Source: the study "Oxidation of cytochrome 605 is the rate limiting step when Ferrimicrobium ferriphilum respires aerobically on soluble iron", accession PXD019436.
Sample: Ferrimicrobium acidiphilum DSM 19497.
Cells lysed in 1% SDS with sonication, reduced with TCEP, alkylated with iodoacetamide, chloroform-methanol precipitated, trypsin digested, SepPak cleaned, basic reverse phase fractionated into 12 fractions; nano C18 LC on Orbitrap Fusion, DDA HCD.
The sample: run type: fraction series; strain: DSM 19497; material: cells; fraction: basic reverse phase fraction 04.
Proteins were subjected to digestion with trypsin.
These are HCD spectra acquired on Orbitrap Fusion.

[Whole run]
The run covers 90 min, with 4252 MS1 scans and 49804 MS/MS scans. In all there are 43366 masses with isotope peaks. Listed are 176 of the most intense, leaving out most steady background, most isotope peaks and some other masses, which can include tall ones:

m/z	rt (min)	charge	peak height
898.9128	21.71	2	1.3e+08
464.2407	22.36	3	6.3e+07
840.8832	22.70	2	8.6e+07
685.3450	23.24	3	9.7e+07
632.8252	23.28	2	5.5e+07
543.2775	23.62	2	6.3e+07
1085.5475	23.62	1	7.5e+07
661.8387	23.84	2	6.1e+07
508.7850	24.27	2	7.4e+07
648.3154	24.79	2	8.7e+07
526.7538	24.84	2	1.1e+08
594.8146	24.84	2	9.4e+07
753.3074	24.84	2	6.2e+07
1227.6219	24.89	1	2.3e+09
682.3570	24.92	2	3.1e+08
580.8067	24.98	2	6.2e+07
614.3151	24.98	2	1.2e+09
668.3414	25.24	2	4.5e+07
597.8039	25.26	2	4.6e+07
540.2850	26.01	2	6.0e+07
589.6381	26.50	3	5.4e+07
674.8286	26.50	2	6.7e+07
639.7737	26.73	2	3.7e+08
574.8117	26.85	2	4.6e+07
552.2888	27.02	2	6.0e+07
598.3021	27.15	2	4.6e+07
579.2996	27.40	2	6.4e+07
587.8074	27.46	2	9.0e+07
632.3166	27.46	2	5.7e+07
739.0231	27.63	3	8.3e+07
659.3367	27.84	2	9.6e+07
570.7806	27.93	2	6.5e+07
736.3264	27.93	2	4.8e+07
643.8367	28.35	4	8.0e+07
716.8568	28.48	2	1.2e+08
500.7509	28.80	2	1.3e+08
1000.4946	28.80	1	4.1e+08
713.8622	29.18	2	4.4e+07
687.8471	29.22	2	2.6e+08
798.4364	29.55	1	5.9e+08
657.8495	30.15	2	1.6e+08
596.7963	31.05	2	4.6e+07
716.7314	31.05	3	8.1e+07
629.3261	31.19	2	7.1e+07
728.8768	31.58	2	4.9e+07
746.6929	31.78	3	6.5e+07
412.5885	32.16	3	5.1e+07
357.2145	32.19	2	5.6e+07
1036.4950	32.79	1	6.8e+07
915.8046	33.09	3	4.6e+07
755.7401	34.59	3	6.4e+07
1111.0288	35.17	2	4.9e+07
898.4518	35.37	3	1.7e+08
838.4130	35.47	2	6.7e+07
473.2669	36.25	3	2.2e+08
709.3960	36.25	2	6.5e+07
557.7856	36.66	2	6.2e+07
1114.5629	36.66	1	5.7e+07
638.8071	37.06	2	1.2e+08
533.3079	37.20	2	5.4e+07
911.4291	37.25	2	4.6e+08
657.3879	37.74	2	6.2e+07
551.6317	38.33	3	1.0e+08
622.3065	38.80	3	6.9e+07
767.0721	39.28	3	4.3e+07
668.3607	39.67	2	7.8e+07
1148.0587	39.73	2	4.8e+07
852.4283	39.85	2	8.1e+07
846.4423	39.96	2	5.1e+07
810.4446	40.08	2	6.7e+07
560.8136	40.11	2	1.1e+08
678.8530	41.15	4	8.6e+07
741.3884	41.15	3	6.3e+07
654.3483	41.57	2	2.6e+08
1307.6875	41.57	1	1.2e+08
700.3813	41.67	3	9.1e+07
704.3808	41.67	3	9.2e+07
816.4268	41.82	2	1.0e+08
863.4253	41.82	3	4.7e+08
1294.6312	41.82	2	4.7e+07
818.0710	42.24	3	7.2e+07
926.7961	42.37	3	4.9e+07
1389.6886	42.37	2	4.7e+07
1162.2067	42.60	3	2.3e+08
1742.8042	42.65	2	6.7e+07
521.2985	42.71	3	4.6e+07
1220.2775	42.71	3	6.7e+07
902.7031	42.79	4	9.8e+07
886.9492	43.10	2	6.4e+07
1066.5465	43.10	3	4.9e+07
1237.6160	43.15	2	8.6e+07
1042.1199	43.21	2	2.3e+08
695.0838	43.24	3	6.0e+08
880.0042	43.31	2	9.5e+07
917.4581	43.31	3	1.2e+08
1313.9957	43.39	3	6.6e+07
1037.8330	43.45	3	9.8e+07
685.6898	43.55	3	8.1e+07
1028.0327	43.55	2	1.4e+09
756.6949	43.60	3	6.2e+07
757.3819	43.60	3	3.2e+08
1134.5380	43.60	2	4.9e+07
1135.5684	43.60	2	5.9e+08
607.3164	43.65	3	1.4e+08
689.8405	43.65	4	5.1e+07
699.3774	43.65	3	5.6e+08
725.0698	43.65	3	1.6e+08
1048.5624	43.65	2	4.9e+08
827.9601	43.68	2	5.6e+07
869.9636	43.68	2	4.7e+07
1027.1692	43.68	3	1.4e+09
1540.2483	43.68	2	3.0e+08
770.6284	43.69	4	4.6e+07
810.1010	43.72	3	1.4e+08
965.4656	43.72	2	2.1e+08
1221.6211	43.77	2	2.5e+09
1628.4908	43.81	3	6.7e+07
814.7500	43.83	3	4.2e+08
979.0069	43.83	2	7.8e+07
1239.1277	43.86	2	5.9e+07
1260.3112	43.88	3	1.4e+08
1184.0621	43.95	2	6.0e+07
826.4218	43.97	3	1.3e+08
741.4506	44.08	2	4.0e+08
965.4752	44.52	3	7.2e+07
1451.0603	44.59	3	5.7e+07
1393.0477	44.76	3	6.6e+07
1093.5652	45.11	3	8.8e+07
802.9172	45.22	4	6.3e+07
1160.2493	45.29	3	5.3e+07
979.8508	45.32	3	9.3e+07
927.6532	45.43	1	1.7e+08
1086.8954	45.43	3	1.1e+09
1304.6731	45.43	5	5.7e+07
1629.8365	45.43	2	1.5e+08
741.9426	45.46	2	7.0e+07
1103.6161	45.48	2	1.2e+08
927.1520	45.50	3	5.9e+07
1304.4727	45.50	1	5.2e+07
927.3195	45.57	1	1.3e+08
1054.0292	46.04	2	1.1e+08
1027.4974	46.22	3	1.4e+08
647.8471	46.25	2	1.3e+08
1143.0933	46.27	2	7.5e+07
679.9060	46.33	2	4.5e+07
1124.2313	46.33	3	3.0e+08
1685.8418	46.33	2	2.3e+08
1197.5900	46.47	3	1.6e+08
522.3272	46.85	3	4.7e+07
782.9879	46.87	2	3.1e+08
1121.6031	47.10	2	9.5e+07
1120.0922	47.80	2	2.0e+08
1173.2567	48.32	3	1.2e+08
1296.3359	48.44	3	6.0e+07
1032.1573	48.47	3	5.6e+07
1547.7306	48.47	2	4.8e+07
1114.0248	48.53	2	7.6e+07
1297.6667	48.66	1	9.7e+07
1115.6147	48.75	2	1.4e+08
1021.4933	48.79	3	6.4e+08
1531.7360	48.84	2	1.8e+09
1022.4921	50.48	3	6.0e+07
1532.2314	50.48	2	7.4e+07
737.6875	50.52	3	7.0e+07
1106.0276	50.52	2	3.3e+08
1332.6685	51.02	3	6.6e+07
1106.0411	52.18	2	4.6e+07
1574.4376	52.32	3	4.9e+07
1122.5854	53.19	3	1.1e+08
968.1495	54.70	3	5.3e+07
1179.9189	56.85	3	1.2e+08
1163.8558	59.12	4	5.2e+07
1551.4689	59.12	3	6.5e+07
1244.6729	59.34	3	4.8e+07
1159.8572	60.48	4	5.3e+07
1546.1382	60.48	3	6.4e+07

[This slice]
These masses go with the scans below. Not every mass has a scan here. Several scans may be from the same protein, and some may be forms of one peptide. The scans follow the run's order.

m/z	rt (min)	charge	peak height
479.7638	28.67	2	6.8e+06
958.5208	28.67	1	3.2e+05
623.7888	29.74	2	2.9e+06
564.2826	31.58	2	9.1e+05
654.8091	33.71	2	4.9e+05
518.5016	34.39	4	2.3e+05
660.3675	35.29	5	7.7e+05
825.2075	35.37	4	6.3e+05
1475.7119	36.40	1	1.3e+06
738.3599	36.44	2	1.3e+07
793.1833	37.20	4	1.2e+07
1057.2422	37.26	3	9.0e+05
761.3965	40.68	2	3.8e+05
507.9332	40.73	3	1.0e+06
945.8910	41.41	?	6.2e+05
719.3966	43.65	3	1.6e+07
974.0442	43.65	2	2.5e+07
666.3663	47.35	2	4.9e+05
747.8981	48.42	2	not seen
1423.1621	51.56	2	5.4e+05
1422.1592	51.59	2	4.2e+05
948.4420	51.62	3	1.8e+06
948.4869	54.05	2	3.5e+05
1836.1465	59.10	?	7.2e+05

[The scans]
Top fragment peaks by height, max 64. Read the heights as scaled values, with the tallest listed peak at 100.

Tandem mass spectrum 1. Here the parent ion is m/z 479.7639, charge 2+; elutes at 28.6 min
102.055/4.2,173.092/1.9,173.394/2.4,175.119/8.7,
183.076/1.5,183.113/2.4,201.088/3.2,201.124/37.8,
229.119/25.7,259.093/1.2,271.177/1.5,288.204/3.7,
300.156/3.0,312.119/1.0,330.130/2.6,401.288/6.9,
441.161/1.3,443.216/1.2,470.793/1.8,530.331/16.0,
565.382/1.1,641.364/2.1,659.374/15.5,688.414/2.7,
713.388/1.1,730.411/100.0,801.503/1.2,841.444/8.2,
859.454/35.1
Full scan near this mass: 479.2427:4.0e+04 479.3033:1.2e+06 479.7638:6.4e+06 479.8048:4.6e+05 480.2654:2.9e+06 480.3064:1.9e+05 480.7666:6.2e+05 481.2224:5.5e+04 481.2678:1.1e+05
Fragment ions: 175.119 = y1 | 288.204 = y2 | 401.288 = y3 | 530.331 = y4 | 659.374 = y5 | 730.411 = y6 | 859.454 = y7 | 229.119 = b2 | 300.156 = b3 | 271.177 = y2-NH3 | 641.364 = y5-H2O | 713.388 = y6-NH3 | 841.444 = y7-H2O | 201.124 = a2 | 173.092 = EA-CO internal | 183.076 = EA-H2O internal | 201.088 = EA internal | 259.093 = EQ(deam) internal | 312.119 = EAE-H2O internal | 330.130 = EAE internal | 443.216 = AEQ(deam)L internal | 102.055 = immonium E
ID: VEAEQ(deam)LLR - 0.99
Source protein: NAD-specific glutamate dehydrogenase (gdhB, A0A0D8FYP6)

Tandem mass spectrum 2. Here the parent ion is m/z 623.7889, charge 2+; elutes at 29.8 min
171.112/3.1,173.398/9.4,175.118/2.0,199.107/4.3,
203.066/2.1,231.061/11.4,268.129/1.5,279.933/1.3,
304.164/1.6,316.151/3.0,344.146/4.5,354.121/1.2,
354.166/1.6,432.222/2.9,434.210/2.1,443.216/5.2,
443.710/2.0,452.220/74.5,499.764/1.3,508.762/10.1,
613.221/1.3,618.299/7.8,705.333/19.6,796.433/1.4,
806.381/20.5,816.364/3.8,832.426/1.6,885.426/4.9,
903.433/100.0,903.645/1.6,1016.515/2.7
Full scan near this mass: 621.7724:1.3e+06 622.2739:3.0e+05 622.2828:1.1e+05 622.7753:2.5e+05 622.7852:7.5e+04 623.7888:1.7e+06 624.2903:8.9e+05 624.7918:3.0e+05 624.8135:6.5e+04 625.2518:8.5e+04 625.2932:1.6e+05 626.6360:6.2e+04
Fragment ions: 175.118 = y1 | 304.164 = y2 | 432.222 = y3 | 618.299 = y4 | 705.333 = y5 | 806.381 = y6 | 903.433 = y7 | 452.220 = y7^2 | 1016.515 = y8 | 508.762 = y8^2 | 231.061 = b2 | 344.146 = b3 | 885.426 = y7-H2O | 443.216 = y7-H2O^2 | 443.710 = y7-NH3^2 | 203.066 = a2 | 316.151 = a3 | 171.112 = PT-CO internal | 199.107 = PT internal
ID: DDLPTSWQQ(deam)R - 0.90 or DDLPTSWQ(deam)QR - 0.05
Source protein: NAD-specific glutamate dehydrogenase (gdhB, A0A0D8FYP6)

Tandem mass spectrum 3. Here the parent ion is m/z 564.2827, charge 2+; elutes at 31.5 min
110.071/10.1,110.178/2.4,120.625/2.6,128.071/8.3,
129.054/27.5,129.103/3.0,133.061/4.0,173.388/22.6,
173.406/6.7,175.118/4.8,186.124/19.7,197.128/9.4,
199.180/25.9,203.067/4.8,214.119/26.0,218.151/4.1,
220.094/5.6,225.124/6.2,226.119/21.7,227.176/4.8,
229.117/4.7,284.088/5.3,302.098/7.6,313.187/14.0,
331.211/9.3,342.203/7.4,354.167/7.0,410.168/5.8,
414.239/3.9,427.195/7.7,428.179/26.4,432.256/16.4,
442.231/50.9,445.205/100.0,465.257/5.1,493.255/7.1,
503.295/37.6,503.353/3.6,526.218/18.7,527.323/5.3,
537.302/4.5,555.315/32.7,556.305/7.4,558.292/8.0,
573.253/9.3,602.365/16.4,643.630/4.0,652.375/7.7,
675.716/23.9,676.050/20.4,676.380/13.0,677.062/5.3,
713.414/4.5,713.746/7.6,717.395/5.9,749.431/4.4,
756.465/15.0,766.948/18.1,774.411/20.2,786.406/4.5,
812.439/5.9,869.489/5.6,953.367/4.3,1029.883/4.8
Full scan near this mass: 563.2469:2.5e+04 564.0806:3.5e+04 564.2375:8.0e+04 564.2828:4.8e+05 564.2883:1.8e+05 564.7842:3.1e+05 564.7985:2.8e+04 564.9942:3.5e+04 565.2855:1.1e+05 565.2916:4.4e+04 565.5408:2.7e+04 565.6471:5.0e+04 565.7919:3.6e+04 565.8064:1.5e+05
Fragment ions: no assignments
ID: not identified

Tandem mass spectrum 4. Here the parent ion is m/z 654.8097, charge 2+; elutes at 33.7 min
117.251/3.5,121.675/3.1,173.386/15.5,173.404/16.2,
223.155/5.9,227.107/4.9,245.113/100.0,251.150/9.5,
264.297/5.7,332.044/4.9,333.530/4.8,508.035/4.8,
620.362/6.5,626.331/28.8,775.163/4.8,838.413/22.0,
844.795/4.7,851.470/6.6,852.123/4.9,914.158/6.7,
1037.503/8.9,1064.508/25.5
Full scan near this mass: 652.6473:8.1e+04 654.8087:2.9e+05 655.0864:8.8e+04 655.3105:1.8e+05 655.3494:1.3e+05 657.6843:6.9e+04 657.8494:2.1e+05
Fragment ions: 245.113 = y2 | 251.150 = b2 | 626.331 = b5 | 838.413 = b7 | 1064.508 = b9 | 223.155 = a2
ID: HIFLDPDPEPE - 0.85 or other - 0.15
Source protein: NAD-specific glutamate dehydrogenase (gdhB, A0A0D8FYP6)

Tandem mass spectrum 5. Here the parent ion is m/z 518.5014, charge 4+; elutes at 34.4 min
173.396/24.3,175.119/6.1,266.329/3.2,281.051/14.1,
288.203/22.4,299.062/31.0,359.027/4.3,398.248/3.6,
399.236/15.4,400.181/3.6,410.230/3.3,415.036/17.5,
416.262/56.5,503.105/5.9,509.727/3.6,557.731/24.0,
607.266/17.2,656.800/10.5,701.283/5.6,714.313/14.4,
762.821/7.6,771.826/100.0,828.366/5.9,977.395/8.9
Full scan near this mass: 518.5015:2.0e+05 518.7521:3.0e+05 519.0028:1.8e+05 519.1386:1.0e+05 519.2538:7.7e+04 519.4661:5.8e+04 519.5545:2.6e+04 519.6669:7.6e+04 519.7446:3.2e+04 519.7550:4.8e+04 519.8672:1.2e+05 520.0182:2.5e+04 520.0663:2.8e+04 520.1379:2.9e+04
Fragment ions: 175.119 = y1 | 288.203 = y2 | 416.262 = y3 | 701.283 = b6 | 977.395 = b8 | 557.731 = b9^2 | 607.266 = b10^2 | 656.800 = b11^2 | 714.313 = b12^2 | 771.826 = b13^2 | 828.366 = b14^2 | 398.248 = y3-H2O | 399.236 = y3-NH3 | 762.821 = b13-H2O^2
ID: GQRDDEFQ(deam)HVVDDIQLR - 0.95
Source protein: HTH-type transcriptional regulator EthR (ethR, A0A0D8FSX9)

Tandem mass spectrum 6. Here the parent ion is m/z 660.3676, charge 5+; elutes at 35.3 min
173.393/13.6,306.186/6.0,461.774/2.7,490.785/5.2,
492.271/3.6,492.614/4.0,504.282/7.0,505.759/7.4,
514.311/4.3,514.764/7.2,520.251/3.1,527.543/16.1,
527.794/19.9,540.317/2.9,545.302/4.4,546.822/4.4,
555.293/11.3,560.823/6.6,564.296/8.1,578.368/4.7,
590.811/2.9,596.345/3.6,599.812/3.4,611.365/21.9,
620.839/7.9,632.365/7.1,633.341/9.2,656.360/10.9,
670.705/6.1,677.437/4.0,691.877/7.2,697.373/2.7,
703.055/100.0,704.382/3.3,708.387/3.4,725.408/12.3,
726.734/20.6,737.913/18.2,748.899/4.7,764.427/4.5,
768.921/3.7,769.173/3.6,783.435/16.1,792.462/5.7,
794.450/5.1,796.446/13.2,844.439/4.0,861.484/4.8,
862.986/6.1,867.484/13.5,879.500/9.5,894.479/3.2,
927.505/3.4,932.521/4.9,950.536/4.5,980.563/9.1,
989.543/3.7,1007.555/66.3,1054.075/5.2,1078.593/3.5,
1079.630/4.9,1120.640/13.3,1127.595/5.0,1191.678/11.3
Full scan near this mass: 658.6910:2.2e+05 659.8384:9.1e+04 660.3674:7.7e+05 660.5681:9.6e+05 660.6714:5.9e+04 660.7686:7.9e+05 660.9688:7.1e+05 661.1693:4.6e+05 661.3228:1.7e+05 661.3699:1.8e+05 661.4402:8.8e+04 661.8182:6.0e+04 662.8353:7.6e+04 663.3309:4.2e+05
Fragment ions: 514.311 = y4 | 611.365 = y5 | 306.186 = y5^2 | 725.408 = y6 | 796.446 = y7 | 867.484 = y8 | 980.563 = y9 | 490.785 = y9^2 | 1079.630 = y10 | 540.317 = y10^2 | 632.365 = y12^2 | 737.913 = y14^2 | 794.450 = y15^2 | 862.986 = y16^2 | 927.505 = y17^2 | 670.705 = y19^3 | 1054.075 = y20^2 | 703.055 = y20^3 | 726.734 = y21^3 | 764.427 = y22^3 | 783.435 = y23^3 | 578.368 = b5 | 677.437 = b6 | 792.462 = b7 | 879.500 = b8 | 950.536 = b9 | 1007.555 = b10 | 504.282 = b10^2 | 1120.640 = b11 | 560.823 = b11^2 | 1191.678 = b12 | 596.345 = b12^2 | 708.387 = y6-NH3 | 861.484 = b8-H2O | 932.521 = b9-H2O | 989.543 = b10-H2O | 520.251 = PGVEH internal | 633.341 = PGVEHL internal
ID: LLTHLVDSAGLAPGVEHLPNPSVIAANPPNRK - 0.99
Source protein: NAD-specific glutamate dehydrogenase (gdhB, A0A0D8FYP6)

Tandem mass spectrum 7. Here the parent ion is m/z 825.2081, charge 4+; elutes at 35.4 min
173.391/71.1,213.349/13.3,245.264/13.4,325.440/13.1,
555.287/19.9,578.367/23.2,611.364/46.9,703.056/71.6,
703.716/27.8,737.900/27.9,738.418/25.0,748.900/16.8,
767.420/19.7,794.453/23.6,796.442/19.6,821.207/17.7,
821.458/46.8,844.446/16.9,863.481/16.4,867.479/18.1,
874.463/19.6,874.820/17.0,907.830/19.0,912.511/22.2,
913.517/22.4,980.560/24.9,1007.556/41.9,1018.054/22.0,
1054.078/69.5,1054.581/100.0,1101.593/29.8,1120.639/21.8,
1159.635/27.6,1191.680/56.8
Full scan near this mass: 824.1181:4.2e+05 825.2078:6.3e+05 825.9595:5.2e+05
The same neutral mass as scan 6, at another charge and at about the same time. The peaks in common include scan 6's y5, y7, y8, y9, y14^2, y15^2, y20^2 and y20^3.
Fragment ions: 611.364 = y5 | 796.442 = y7 | 867.479 = y8 | 980.560 = y9 | 737.900 = y14^2 | 794.453 = y15^2 | 1054.078 = y20^2 | 703.056 = y20^3 | 874.463 = y26^3 | 578.367 = b5 | 1007.556 = b10 | 1120.639 = b11 | 1191.680 = b12 | 912.511 = b18^2 | 1018.054 = b20^2 | 1159.635 = b23^2 | 1101.593 = b22-NH3^2 | 1054.581 = y20^2 iso1
ID: LLTHLVDSAGLAPGVEHLPNPSVIAANPPNRK - 0.90
Source protein: NAD-specific glutamate dehydrogenase (gdhB, A0A0D8FYP6)

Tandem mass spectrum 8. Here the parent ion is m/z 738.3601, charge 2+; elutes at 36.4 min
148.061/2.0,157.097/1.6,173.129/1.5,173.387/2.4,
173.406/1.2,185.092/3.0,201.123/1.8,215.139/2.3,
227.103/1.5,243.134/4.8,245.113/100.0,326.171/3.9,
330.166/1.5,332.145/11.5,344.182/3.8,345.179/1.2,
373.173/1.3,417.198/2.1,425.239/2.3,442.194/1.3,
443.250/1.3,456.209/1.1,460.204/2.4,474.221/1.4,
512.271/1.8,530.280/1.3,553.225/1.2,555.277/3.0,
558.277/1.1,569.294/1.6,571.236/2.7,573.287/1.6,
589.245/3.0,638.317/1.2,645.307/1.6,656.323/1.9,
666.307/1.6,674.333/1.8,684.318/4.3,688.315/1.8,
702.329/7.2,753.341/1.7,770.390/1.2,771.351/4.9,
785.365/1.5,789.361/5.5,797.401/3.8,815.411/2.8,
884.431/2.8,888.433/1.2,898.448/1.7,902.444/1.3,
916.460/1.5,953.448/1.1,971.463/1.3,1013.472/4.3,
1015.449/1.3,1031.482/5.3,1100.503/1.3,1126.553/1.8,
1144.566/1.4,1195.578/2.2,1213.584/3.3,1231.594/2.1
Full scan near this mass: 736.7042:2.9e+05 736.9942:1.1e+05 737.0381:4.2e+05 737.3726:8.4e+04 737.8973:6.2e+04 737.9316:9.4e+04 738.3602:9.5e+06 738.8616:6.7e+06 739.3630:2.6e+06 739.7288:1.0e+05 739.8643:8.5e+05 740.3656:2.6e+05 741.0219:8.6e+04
Fragment ions: 148.061 = y1 | 245.113 = y2 | 332.145 = y3 | 243.134 = b2 | 344.182 = b3 | 443.250 = b4 | 702.329 = b7 | 815.411 = b8 | 916.460 = b9 | 1031.482 = b10 | 1144.566 = b11 | 1231.594 = b12 | 227.103 = y2-H2O | 1015.449 = y10-H2O | 326.171 = b3-H2O | 425.239 = b4-H2O | 569.294 = b6-H2O | 684.318 = b7-H2O | 797.401 = b8-H2O | 898.448 = b9-H2O | 1013.472 = b10-H2O | 1126.553 = b11-H2O | 1213.584 = b12-H2O | 215.139 = a2 | 674.333 = a7 | 157.097 = VG internal | 173.129 = TV-CO internal | 185.092 = SP internal | 201.123 = TV internal | 330.166 = ETV internal | 345.179 = TVGS internal | 373.173 = GSDI internal | 417.198 = SDIT internal
ID: LETVGSDITDLSPE - 0.98
Source protein: YecA family protein (FEAC_00450, A0A0D8FXV6)

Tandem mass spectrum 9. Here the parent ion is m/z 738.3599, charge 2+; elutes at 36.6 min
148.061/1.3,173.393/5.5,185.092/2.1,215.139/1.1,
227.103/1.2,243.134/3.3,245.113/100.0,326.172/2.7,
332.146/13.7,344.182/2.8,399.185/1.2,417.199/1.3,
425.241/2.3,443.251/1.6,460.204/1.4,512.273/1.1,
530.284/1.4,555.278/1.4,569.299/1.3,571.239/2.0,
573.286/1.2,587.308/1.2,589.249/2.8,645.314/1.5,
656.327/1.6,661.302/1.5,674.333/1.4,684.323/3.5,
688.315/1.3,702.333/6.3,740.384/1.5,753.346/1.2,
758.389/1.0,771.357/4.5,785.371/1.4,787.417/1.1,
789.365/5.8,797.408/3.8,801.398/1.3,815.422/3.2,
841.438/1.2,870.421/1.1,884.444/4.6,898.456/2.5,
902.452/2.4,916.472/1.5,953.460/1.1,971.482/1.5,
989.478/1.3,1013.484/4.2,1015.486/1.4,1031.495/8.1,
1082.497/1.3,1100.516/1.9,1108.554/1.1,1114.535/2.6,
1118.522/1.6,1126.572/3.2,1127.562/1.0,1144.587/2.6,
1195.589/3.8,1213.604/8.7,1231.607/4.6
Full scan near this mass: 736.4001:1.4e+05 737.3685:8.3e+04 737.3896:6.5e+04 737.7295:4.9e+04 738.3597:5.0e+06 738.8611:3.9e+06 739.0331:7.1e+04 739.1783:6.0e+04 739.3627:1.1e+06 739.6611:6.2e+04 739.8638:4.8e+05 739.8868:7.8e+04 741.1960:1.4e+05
Same precursor as scan 8 and at about the same time. Recurring here: that scan's b8, b9, b10, b11, b12, y1, y2 and y3.
Fragment ions: 148.061 = y1 | 245.113 = y2 | 332.146 = y3 | 661.302 = y6 | 243.134 = b2 | 344.182 = b3 | 443.251 = b4 | 587.308 = b6 | 702.333 = b7 | 815.422 = b8 | 916.472 = b9 | 1031.495 = b10 | 1144.587 = b11 | 1231.607 = b12 | 227.103 = y2-H2O | 1114.535 = y11-H2O | 326.172 = b3-H2O | 425.241 = b4-H2O | 569.299 = b6-H2O | 684.323 = b7-H2O | 797.408 = b8-H2O | 898.456 = b9-H2O | 1013.484 = b10-H2O | 1126.572 = b11-H2O | 1213.604 = b12-H2O | 215.139 = a2 | 674.333 = a7 | 787.417 = a8 | 185.092 = SP internal | 417.199 = SDIT internal
ID: LETVGSDITDLSPE - 0.98
Source protein: YecA family protein (FEAC_00450, A0A0D8FXV6)

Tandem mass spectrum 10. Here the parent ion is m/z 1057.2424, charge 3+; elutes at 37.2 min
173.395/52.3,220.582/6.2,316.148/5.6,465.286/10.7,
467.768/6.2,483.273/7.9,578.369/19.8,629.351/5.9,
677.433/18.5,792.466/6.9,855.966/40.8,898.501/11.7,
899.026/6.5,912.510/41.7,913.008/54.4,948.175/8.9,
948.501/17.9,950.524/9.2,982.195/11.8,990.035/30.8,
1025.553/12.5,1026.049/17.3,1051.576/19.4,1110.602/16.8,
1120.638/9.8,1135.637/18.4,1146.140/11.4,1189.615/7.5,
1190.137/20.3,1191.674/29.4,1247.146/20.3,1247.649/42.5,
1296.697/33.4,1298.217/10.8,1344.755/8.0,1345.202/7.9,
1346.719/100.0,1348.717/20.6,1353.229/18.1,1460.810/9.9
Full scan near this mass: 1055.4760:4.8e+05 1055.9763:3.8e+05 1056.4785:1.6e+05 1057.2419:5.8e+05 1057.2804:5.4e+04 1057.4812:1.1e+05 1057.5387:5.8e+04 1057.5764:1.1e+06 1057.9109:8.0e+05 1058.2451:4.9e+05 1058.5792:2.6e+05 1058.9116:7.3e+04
Against scan 6, the neutral mass is about 128.10 Da lighter. Shared peaks include that scan's b5, b6, b7, b9, b11 and b12. Moved by the same mass, divided by the ion's charge: scan 6's y5 to 483.273 (y4 here), y20^2 to 990.035 (y19^2 here).
Fragment ions: 483.273 = y4 | 1135.637 = y11 | 1346.719 = y13 | 990.035 = y19^2 | 1025.553 = y20^2 | 1110.602 = y22^2 | 1189.615 = y24^2 | 1247.146 = y25^2 | 1296.697 = y26^2 | 1353.229 = y27^2 | 948.175 = y28^3 | 465.286 = b4 | 578.369 = b5 | 677.433 = b6 | 792.466 = b7 | 950.524 = b9 | 1120.638 = b11 | 1191.674 = b12 | 855.966 = b17^2 | 912.510 = b18^2 | 467.768 = y9-NH3^2 | 1051.576 = precursor-NH3^3 | 913.008 = b18^2 iso1 | 948.501 = y28^3 iso1 | 1026.049 = y20^2 iso1 | 1247.649 = y25^2 iso1
ID: LLTHLVDSAGLAPGVEHLPNPSVIAANPPNR - 0.90
Source protein: NAD-specific glutamate dehydrogenase (gdhB, A0A0D8FYP6)

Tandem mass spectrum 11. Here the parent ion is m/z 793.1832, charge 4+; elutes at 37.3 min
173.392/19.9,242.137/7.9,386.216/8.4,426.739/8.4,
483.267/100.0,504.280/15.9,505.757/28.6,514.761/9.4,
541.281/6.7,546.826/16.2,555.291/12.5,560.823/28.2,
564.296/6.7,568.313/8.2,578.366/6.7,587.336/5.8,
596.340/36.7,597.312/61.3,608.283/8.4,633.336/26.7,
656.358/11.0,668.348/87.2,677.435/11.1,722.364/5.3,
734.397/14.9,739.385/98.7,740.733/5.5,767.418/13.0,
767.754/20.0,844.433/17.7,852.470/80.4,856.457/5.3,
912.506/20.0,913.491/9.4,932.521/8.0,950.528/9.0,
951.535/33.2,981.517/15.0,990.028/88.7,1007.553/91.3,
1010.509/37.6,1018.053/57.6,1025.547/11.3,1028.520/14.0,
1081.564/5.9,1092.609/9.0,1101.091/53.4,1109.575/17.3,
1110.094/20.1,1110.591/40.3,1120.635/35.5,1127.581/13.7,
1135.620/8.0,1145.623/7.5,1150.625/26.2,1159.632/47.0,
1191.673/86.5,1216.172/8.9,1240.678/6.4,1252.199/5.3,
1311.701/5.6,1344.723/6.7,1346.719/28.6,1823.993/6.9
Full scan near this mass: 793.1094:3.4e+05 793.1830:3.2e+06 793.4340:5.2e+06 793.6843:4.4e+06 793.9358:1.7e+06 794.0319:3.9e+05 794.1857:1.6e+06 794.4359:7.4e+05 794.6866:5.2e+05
The same neutral mass as scan 10, in a different charge state and at about the same time. The peaks in common include that scan's b12, b18^2, y4, y11, y13, y19^2, y20^2 and y22^2.
Fragment ions: 386.216 = y3 | 483.267 = y4 | 242.137 = y4^2 | 597.312 = y5 | 668.348 = y6 | 739.385 = y7 | 852.470 = y8 | 426.739 = y8^2 | 951.535 = y9 | 1135.620 = y11 | 568.313 = y11^2 | 1346.719 = y13 | 990.028 = y19^2 | 1025.547 = y20^2 | 1110.591 = y22^2 | 740.733 = y22^3 | 578.366 = b5 | 677.435 = b6 | 950.528 = b9 | 1007.553 = b10 | 504.280 = b10^2 | 1120.635 = b11 | 560.823 = b11^2 | 1191.673 = b12 | 596.340 = b12^2 | 1823.993 = b18 | 912.506 = b18^2 | 1018.053 = b20^2 | 1110.094 = b22^2 | 1159.632 = b23^2 | 1216.172 = b24^2 | 722.364 = y7-NH3 | 981.517 = y19-NH3^2 | 932.521 = b9-H2O | 587.336 = b12-H2O^2 | 1101.091 = b22-H2O^2 | 1150.625 = b23-H2O^2 | 633.336 = PGVEHL internal
ID: LLTHLVDSAGLAPGVEHLPNPSVIAANPPNR - 0.99
Source protein: NAD-specific glutamate dehydrogenase (gdhB, A0A0D8FYP6)

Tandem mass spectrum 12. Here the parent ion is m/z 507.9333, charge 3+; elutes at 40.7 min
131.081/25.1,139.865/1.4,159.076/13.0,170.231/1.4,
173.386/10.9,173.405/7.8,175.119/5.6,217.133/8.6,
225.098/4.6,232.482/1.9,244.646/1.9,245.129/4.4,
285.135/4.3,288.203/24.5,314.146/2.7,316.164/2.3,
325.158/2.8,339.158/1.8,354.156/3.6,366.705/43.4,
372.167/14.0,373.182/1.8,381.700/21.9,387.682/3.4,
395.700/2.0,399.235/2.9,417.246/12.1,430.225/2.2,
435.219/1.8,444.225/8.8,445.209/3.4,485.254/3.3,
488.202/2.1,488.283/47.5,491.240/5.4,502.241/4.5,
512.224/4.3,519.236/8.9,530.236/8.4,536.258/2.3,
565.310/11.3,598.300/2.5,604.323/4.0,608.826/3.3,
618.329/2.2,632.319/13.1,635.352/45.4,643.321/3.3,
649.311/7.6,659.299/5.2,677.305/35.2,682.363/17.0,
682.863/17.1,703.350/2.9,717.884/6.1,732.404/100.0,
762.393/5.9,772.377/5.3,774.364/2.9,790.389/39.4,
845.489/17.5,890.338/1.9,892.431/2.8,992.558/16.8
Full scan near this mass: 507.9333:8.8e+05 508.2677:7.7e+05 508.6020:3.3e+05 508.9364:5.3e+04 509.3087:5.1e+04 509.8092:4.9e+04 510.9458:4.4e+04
Fragment ions: 175.119 = y1 | 288.203 = y2 | 417.246 = y3 | 488.283 = y4 | 244.646 = y4^2 | 635.352 = y5 | 732.404 = y6 | 366.705 = y6^2 | 845.489 = y7 | 992.558 = y8 | 565.310 = y9^2 | 608.826 = y10^2 | 682.363 = y11^2 | 717.884 = y12^2 | 159.076 = b2 | 530.236 = b5 | 677.305 = b6 | 339.158 = b6^2 | 790.389 = b7 | 395.700 = b7^2 | 444.225 = b8^2 | 399.235 = y3-H2O | 618.329 = y5-NH3 | 512.224 = b5-H2O | 659.299 = b6-H2O | 772.377 = b7-H2O | 435.219 = b8-H2O^2 | 131.081 = a2 | 502.241 = a5 | 649.311 = a6 | 762.393 = a7 | 217.133 = PF-CO internal | 225.098 = SH internal | 245.129 = PF internal | 285.135 = HF internal | 316.164 = PFA internal | 354.156 = FSH-H2O internal | 372.167 = FSH internal | 445.209 = PFAE internal | 485.254 = SHFL internal | 519.236 = FSHF internal | 682.863 = y11^2 iso1
ID: SAFSHFLPFAEIR - 0.99
Source protein: NAD-specific glutamate dehydrogenase (gdhB, A0A0D8FYP6)

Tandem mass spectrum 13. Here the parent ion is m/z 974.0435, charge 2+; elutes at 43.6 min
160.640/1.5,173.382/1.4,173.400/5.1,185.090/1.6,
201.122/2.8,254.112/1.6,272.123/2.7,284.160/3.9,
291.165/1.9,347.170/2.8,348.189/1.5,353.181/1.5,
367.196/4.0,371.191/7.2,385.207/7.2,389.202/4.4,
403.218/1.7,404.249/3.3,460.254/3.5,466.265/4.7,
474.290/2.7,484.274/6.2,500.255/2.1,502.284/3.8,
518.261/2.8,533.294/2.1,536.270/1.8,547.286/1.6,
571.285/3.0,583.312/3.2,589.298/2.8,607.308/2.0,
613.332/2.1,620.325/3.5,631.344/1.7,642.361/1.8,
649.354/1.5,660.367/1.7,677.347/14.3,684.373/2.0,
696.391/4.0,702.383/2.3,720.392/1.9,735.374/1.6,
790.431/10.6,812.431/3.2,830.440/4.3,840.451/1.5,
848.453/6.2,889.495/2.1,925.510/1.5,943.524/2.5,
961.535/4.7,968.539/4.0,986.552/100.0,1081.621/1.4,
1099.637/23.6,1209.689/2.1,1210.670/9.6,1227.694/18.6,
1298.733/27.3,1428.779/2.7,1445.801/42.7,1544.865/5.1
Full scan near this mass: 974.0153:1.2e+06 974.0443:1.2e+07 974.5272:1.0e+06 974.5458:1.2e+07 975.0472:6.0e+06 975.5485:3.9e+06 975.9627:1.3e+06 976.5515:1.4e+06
Fragment ions: 291.165 = y3 | 404.249 = y4 | 533.294 = y5 | 620.325 = y6 | 677.347 = y7 | 790.431 = y8 | 889.495 = y9 | 986.552 = y10 | 1099.637 = y11 | 1227.694 = y12 | 1298.733 = y13 | 1445.801 = y14 | 1544.865 = y15 | 201.122 = b2 | 403.218 = b4 | 502.284 = b5 | 649.354 = b6 | 720.392 = b7 | 848.453 = b8 | 961.535 = b9 | 968.539 = y10-H2O | 1081.621 = y11-H2O | 1209.689 = y12-H2O | 1210.670 = y12-NH3 | 1428.779 = y14-NH3 | 284.160 = b3-H2O | 385.207 = b4-H2O | 484.274 = b5-H2O | 631.344 = b6-H2O | 702.383 = b7-H2O | 830.440 = b8-H2O | 943.524 = b9-H2O | 474.290 = a5 | 347.170 = FAQ internal | 348.189 = TVF internal | 389.202 = STTV internal | 460.254 = FAQI internal | 583.312 = PVIGSE internal
ID: ISTTVFAQIPVIGSELGSK - 0.99
Source protein: Inner membrane protein YhjD (yhjD, A0A0D8FVZ0)

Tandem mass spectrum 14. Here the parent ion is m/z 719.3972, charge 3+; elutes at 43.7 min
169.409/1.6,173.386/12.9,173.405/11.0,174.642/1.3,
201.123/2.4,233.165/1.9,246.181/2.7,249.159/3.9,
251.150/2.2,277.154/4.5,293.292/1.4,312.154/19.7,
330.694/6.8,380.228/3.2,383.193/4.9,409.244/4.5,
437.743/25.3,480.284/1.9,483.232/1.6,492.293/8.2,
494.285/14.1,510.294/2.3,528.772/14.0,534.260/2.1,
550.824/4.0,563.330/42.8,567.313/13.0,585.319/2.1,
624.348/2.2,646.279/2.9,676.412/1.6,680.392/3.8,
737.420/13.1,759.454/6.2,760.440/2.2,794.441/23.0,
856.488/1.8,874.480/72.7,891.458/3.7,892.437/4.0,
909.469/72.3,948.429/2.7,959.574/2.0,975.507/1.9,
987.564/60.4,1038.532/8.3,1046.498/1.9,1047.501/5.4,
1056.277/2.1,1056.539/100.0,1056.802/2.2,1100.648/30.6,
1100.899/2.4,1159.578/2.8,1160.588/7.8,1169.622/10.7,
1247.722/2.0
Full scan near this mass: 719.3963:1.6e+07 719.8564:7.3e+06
Fragment ions: 246.181 = y2 | 409.244 = y3 | 510.294 = y4 | 567.313 = y5 | 680.392 = y6 | 737.420 = y7 | 794.441 = y8 | 909.469 = y9 | 1056.539 = y10 | 528.772 = y10^2 | 1169.622 = y11 | 585.319 = y11^2 | 251.150 = b2 | 492.293 = b4 | 563.330 = b5 | 330.694 = b6^2 | 759.454 = b7 | 380.228 = b7^2 | 874.480 = b8 | 437.743 = b8^2 | 987.564 = b9 | 494.285 = b9^2 | 1100.648 = b10 | 550.824 = b10^2 | 1247.722 = b11 | 891.458 = y9-H2O | 892.437 = y9-NH3 | 1038.532 = y10-H2O | 959.574 = a9 | 312.154 = PVD internal | 383.193 = APVD internal
ID: HILQAPVDLLFN(deam)GGIGTYVK - 0.99
Source protein: NAD-specific glutamate dehydrogenase (gdhB, A0A0D8FYP6)

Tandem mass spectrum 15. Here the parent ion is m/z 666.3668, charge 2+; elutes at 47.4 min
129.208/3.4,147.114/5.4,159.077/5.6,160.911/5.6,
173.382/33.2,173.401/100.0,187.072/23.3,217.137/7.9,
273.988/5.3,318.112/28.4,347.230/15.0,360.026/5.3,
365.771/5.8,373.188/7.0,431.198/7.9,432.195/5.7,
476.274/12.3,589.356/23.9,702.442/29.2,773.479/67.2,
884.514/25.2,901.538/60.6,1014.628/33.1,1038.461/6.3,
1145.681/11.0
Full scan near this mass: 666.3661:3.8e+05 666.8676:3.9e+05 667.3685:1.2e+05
Fragment ions: 147.114 = y1 | 347.230 = y3 | 476.274 = y4 | 589.356 = y5 | 702.442 = y6 | 773.479 = y7 | 901.538 = y8 | 1014.628 = y9 | 187.072 = b2 | 318.112 = b3 | 431.198 = b4 | 884.514 = y8-NH3 | 159.077 = a2
ID: GEMLQALLESLK - 0.99
Source protein: NAD-specific glutamate dehydrogenase (gdhB, A0A0D8FYP6)

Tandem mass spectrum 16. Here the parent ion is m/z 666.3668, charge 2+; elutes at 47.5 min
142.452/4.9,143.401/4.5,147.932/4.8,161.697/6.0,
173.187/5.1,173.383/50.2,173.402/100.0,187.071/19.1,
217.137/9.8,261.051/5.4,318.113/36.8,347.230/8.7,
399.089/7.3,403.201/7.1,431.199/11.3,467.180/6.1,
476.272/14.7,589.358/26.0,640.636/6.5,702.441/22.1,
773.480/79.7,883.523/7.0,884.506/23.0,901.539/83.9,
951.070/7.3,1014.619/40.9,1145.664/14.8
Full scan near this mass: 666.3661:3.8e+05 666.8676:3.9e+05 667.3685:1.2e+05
Same precursor as scan 15 and at about the same time. Recurring here: scan 15's b4, y3, y4, y5, y6, y7, y8 and y9.
Fragment ions: 347.230 = y3 | 476.272 = y4 | 589.358 = y5 | 702.441 = y6 | 773.480 = y7 | 901.539 = y8 | 1014.619 = y9 | 1145.664 = y10 | 187.071 = b2 | 318.113 = b3 | 431.199 = b4 | 883.523 = y8-H2O | 884.506 = y8-NH3 | 403.201 = a4
ID: GEMLQALLESLK - 0.99
Source protein: NAD-specific glutamate dehydrogenase (gdhB, A0A0D8FYP6)

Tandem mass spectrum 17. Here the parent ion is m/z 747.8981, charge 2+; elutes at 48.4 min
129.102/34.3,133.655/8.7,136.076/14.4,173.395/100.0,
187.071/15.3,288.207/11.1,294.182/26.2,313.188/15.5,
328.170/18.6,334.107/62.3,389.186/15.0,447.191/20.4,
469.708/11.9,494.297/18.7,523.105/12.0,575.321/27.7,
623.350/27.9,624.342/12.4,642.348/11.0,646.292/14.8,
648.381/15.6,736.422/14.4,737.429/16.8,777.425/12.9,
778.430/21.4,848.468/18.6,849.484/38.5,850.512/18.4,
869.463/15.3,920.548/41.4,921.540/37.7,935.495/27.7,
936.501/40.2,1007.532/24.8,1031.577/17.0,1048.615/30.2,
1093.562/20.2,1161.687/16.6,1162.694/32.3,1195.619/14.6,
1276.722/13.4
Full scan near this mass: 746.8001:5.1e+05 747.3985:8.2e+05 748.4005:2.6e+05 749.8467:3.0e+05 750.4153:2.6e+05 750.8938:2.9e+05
Fragment ions: 294.182 = y2 | 494.297 = y4 | 623.350 = y5 | 736.422 = y6 | 920.548 = y8 | 1048.615 = y9 | 1161.687 = y10 | 187.071 = b2 | 334.107 = b3 | 447.191 = b4 | 646.292 = b6 | 1031.577 = y9-NH3 | 389.186 = M(ox)LQ internal
ID: GEM(ox)LQALLESLKF - 0.99
Source protein: NAD-specific glutamate dehydrogenase (gdhB, A0A0D8FYP6)
Further peaks fit a co-eluting peptide: LAQFVELPFTSASAEFNVLR (3+), giving 313.188 = b3 | 648.381 = y5 | 777.425 = y6 | 848.468 = y7 | 935.495 = y8 | 1093.562 = y10

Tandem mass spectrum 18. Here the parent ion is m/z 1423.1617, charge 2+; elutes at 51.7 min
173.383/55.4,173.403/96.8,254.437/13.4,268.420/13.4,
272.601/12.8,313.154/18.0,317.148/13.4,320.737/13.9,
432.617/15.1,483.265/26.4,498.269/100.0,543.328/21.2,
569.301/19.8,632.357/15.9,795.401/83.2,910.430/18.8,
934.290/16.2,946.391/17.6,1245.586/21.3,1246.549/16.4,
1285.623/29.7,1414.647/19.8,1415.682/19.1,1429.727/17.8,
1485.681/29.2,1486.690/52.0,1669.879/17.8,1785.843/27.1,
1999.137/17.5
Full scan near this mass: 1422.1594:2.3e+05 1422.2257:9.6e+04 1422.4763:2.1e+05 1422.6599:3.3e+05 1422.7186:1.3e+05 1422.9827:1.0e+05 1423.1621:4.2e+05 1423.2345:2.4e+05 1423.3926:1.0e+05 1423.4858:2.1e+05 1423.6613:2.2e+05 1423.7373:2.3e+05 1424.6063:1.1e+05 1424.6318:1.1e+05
Fragment ions: 498.269 = y4 | 569.301 = y5 | 795.401 = y7 | 910.430 = y8 | 1285.623 = y11 | 1414.647 = y12 | 1485.681 = y13 | 946.391 = b8 | 317.148 = a3 | 1486.690 = y13 iso1
ID: TDQLTEEELDALAEFLDDPEAPPER via the M+2 peak - 0.90
Source protein: YecA family protein (FEAC_00450, A0A0D8FXV6)

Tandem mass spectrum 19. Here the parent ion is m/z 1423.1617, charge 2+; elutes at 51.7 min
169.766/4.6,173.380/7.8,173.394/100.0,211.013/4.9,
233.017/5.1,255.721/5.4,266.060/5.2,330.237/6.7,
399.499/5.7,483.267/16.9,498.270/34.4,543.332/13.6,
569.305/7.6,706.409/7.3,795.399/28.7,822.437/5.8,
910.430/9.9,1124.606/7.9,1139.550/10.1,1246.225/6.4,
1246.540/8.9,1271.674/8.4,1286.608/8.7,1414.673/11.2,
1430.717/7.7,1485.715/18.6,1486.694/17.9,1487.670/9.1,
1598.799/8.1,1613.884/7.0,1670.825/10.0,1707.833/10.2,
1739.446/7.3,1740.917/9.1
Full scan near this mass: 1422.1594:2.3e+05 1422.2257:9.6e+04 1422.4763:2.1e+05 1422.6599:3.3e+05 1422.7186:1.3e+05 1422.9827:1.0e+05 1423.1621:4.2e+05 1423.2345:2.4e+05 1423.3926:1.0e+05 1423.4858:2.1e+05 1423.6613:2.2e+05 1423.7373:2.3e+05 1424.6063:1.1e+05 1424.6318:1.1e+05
Fragment ions: 498.270 = y4 | 569.305 = y5 | 795.399 = y7 | 910.430 = y8 | 1414.673 = y12 | 1485.715 = y13 | 1598.799 = y14
ID: TDQLTEEELDALAEFLDDPEAPPER via the M+2 peak - 0.90
Source protein: YecA family protein (FEAC_00450, A0A0D8FXV6)

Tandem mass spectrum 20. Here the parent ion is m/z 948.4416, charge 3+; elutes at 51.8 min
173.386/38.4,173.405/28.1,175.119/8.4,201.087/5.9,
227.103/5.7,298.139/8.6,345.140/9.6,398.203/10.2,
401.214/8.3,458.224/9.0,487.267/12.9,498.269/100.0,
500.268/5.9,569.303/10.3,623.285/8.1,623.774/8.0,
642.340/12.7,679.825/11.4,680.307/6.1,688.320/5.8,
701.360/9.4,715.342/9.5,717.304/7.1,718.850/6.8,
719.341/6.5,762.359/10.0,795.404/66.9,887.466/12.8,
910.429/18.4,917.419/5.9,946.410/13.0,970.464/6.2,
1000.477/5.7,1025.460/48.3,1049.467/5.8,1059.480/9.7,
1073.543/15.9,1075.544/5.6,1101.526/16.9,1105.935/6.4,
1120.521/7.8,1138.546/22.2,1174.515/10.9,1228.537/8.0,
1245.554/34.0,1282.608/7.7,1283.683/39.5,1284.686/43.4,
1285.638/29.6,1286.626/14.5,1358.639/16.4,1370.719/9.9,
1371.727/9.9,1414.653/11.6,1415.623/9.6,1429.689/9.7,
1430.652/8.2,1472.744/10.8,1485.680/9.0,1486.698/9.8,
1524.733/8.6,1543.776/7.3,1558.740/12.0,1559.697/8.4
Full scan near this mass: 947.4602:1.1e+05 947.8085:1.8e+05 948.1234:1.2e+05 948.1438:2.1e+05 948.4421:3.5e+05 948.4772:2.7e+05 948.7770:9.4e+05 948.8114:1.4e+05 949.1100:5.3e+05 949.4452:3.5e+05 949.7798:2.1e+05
Fragment ions: 175.119 = y1 | 401.214 = y3 | 498.269 = y4 | 569.303 = y5 | 795.404 = y7 | 398.203 = y7^2 | 910.429 = y8 | 1025.460 = y9 | 1138.546 = y10 | 1414.653 = y12 | 1485.680 = y13 | 345.140 = b3 | 458.224 = b4 | 688.320 = b6 | 946.410 = b8 | 1059.480 = b9 | 1174.515 = b10 | 1245.554 = b11 | 1358.639 = b12 | 1429.689 = b13 | 1558.740 = b14 | 1120.521 = y10-H2O | 1228.537 = b11-NH3 | 201.087 = AE internal | 227.103 = PE internal | 298.139 = PEA internal
ID: TDQLTEEELDALAEFLDDPEAPPER - 0.99
Source protein: YecA family protein (FEAC_00450, A0A0D8FXV6)

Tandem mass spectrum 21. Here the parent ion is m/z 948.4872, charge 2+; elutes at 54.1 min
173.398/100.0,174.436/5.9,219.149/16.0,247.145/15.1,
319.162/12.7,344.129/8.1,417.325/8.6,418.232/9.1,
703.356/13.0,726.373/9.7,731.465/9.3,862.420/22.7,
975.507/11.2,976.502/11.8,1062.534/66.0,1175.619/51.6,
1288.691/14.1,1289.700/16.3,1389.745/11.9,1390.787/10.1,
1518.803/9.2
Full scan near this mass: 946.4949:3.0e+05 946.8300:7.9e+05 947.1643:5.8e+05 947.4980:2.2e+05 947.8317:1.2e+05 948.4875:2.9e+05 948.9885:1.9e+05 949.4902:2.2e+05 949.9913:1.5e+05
Fragment ions: 319.162 = y3 | 418.232 = y4 | 862.420 = y8 | 975.507 = y9 | 1062.534 = y10 | 1175.619 = y11 | 1288.691 = y12 | 1389.745 = y13 | 1518.803 = y14 | 247.145 = b2 | 703.356 = b6-H2O | 219.149 = a2 | 976.502 = y9 iso1 | 1289.700 = y12 iso1
ID: VFMETLLSLTDN(deam)LVDGK - 0.90
Source protein: NAD-specific glutamate dehydrogenase (gdhB, A0A0D8FYP6)

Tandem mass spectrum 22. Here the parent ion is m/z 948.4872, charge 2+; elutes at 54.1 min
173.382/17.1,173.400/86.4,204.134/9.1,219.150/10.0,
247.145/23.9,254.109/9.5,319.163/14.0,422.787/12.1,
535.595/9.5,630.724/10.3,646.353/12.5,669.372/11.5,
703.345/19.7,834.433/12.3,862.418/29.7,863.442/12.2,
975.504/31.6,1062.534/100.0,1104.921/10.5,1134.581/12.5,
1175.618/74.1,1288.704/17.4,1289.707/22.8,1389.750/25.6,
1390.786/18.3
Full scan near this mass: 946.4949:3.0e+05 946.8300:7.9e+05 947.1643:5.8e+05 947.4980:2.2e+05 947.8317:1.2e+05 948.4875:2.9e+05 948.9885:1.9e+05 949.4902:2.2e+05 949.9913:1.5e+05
Same precursor as scan 21 and at about the same time. Recurring here: that scan's b2, y3, y8, y9, y10, y11, y12 and y13.
Fragment ions: 204.134 = y2 | 319.163 = y3 | 862.418 = y8 | 975.504 = y9 | 1062.534 = y10 | 1175.618 = y11 | 1288.704 = y12 | 1389.750 = y13 | 247.145 = b2 | 703.345 = b6-H2O | 219.150 = a2 | 1289.707 = y12 iso1
ID: VFMETLLSLTDN(deam)LVDGK - 0.95
Source protein: NAD-specific glutamate dehydrogenase (gdhB, A0A0D8FYP6)

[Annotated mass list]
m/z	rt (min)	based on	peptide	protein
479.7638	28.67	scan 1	VEAEQ(deam)LLR	gdhB
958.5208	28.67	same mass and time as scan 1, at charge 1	VEAEQ(deam)LLR	gdhB
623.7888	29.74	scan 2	DDLPTSWQQ(deam)R (site uncertain)	gdhB
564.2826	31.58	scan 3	unknown	-
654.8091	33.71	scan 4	HIFLDPDPEPE	gdhB
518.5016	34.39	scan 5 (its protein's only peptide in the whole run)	GQRDDEFQ(deam)HVVDDIQLR	ethR (rests on one peptide)
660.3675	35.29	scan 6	LLTHLVDSAGLAPGVEHLPNPSVIAANPPNRK	gdhB
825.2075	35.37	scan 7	LLTHLVDSAGLAPGVEHLPNPSVIAANPPNRK	gdhB
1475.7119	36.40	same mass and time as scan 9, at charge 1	LETVGSDITDLSPE	YecA family protein (A0A0D8FXV6)
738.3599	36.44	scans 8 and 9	LETVGSDITDLSPE	YecA family protein (A0A0D8FXV6)
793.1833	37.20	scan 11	LLTHLVDSAGLAPGVEHLPNPSVIAANPPNR	gdhB
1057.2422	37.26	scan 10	LLTHLVDSAGLAPGVEHLPNPSVIAANPPNR	gdhB
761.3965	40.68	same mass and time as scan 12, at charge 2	SAFSHFLPFAEIR	gdhB
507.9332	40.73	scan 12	SAFSHFLPFAEIR	gdhB
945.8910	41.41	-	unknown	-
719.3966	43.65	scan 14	HILQAPVDLLFN(deam)GGIGTYVK	gdhB
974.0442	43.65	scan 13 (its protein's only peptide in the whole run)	ISTTVFAQIPVIGSELGSK	yhjD (rests on one peptide)
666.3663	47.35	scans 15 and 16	GEMLQALLESLK	gdhB
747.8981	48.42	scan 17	GEM(ox)LQALLESLKF	gdhB
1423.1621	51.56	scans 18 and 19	TDQLTEEELDALAEFLDDPEAPPER via the M+2 peak	YecA family protein (A0A0D8FXV6)
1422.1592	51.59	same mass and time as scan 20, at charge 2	TDQLTEEELDALAEFLDDPEAPPER	YecA family protein (A0A0D8FXV6)
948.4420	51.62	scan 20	TDQLTEEELDALAEFLDDPEAPPER	YecA family protein (A0A0D8FXV6)
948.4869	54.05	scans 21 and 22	VFMETLLSLTDN(deam)LVDGK	gdhB
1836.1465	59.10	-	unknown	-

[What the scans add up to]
- Scans 1, 2, 4, 6, 7, 10, 11, 12, 14, 15, 16, 17, 21 and 22: 10 peptides of NAD-specific glutamate dehydrogenase (gdhB, A0A0D8FYP6). These scans cover residues 185-192, 237-249, 849-865, 985-995, 1060-1079, 1212-1243, 1419-1428 and 1543-1555 of its 1555 residues.
- Scans 8, 9, 18, 19 and 20: 2 peptides of YecA family protein (FEAC_00450, A0A0D8FXV6). These scans cover residues 2-26 and 187-200 of its 204 residues.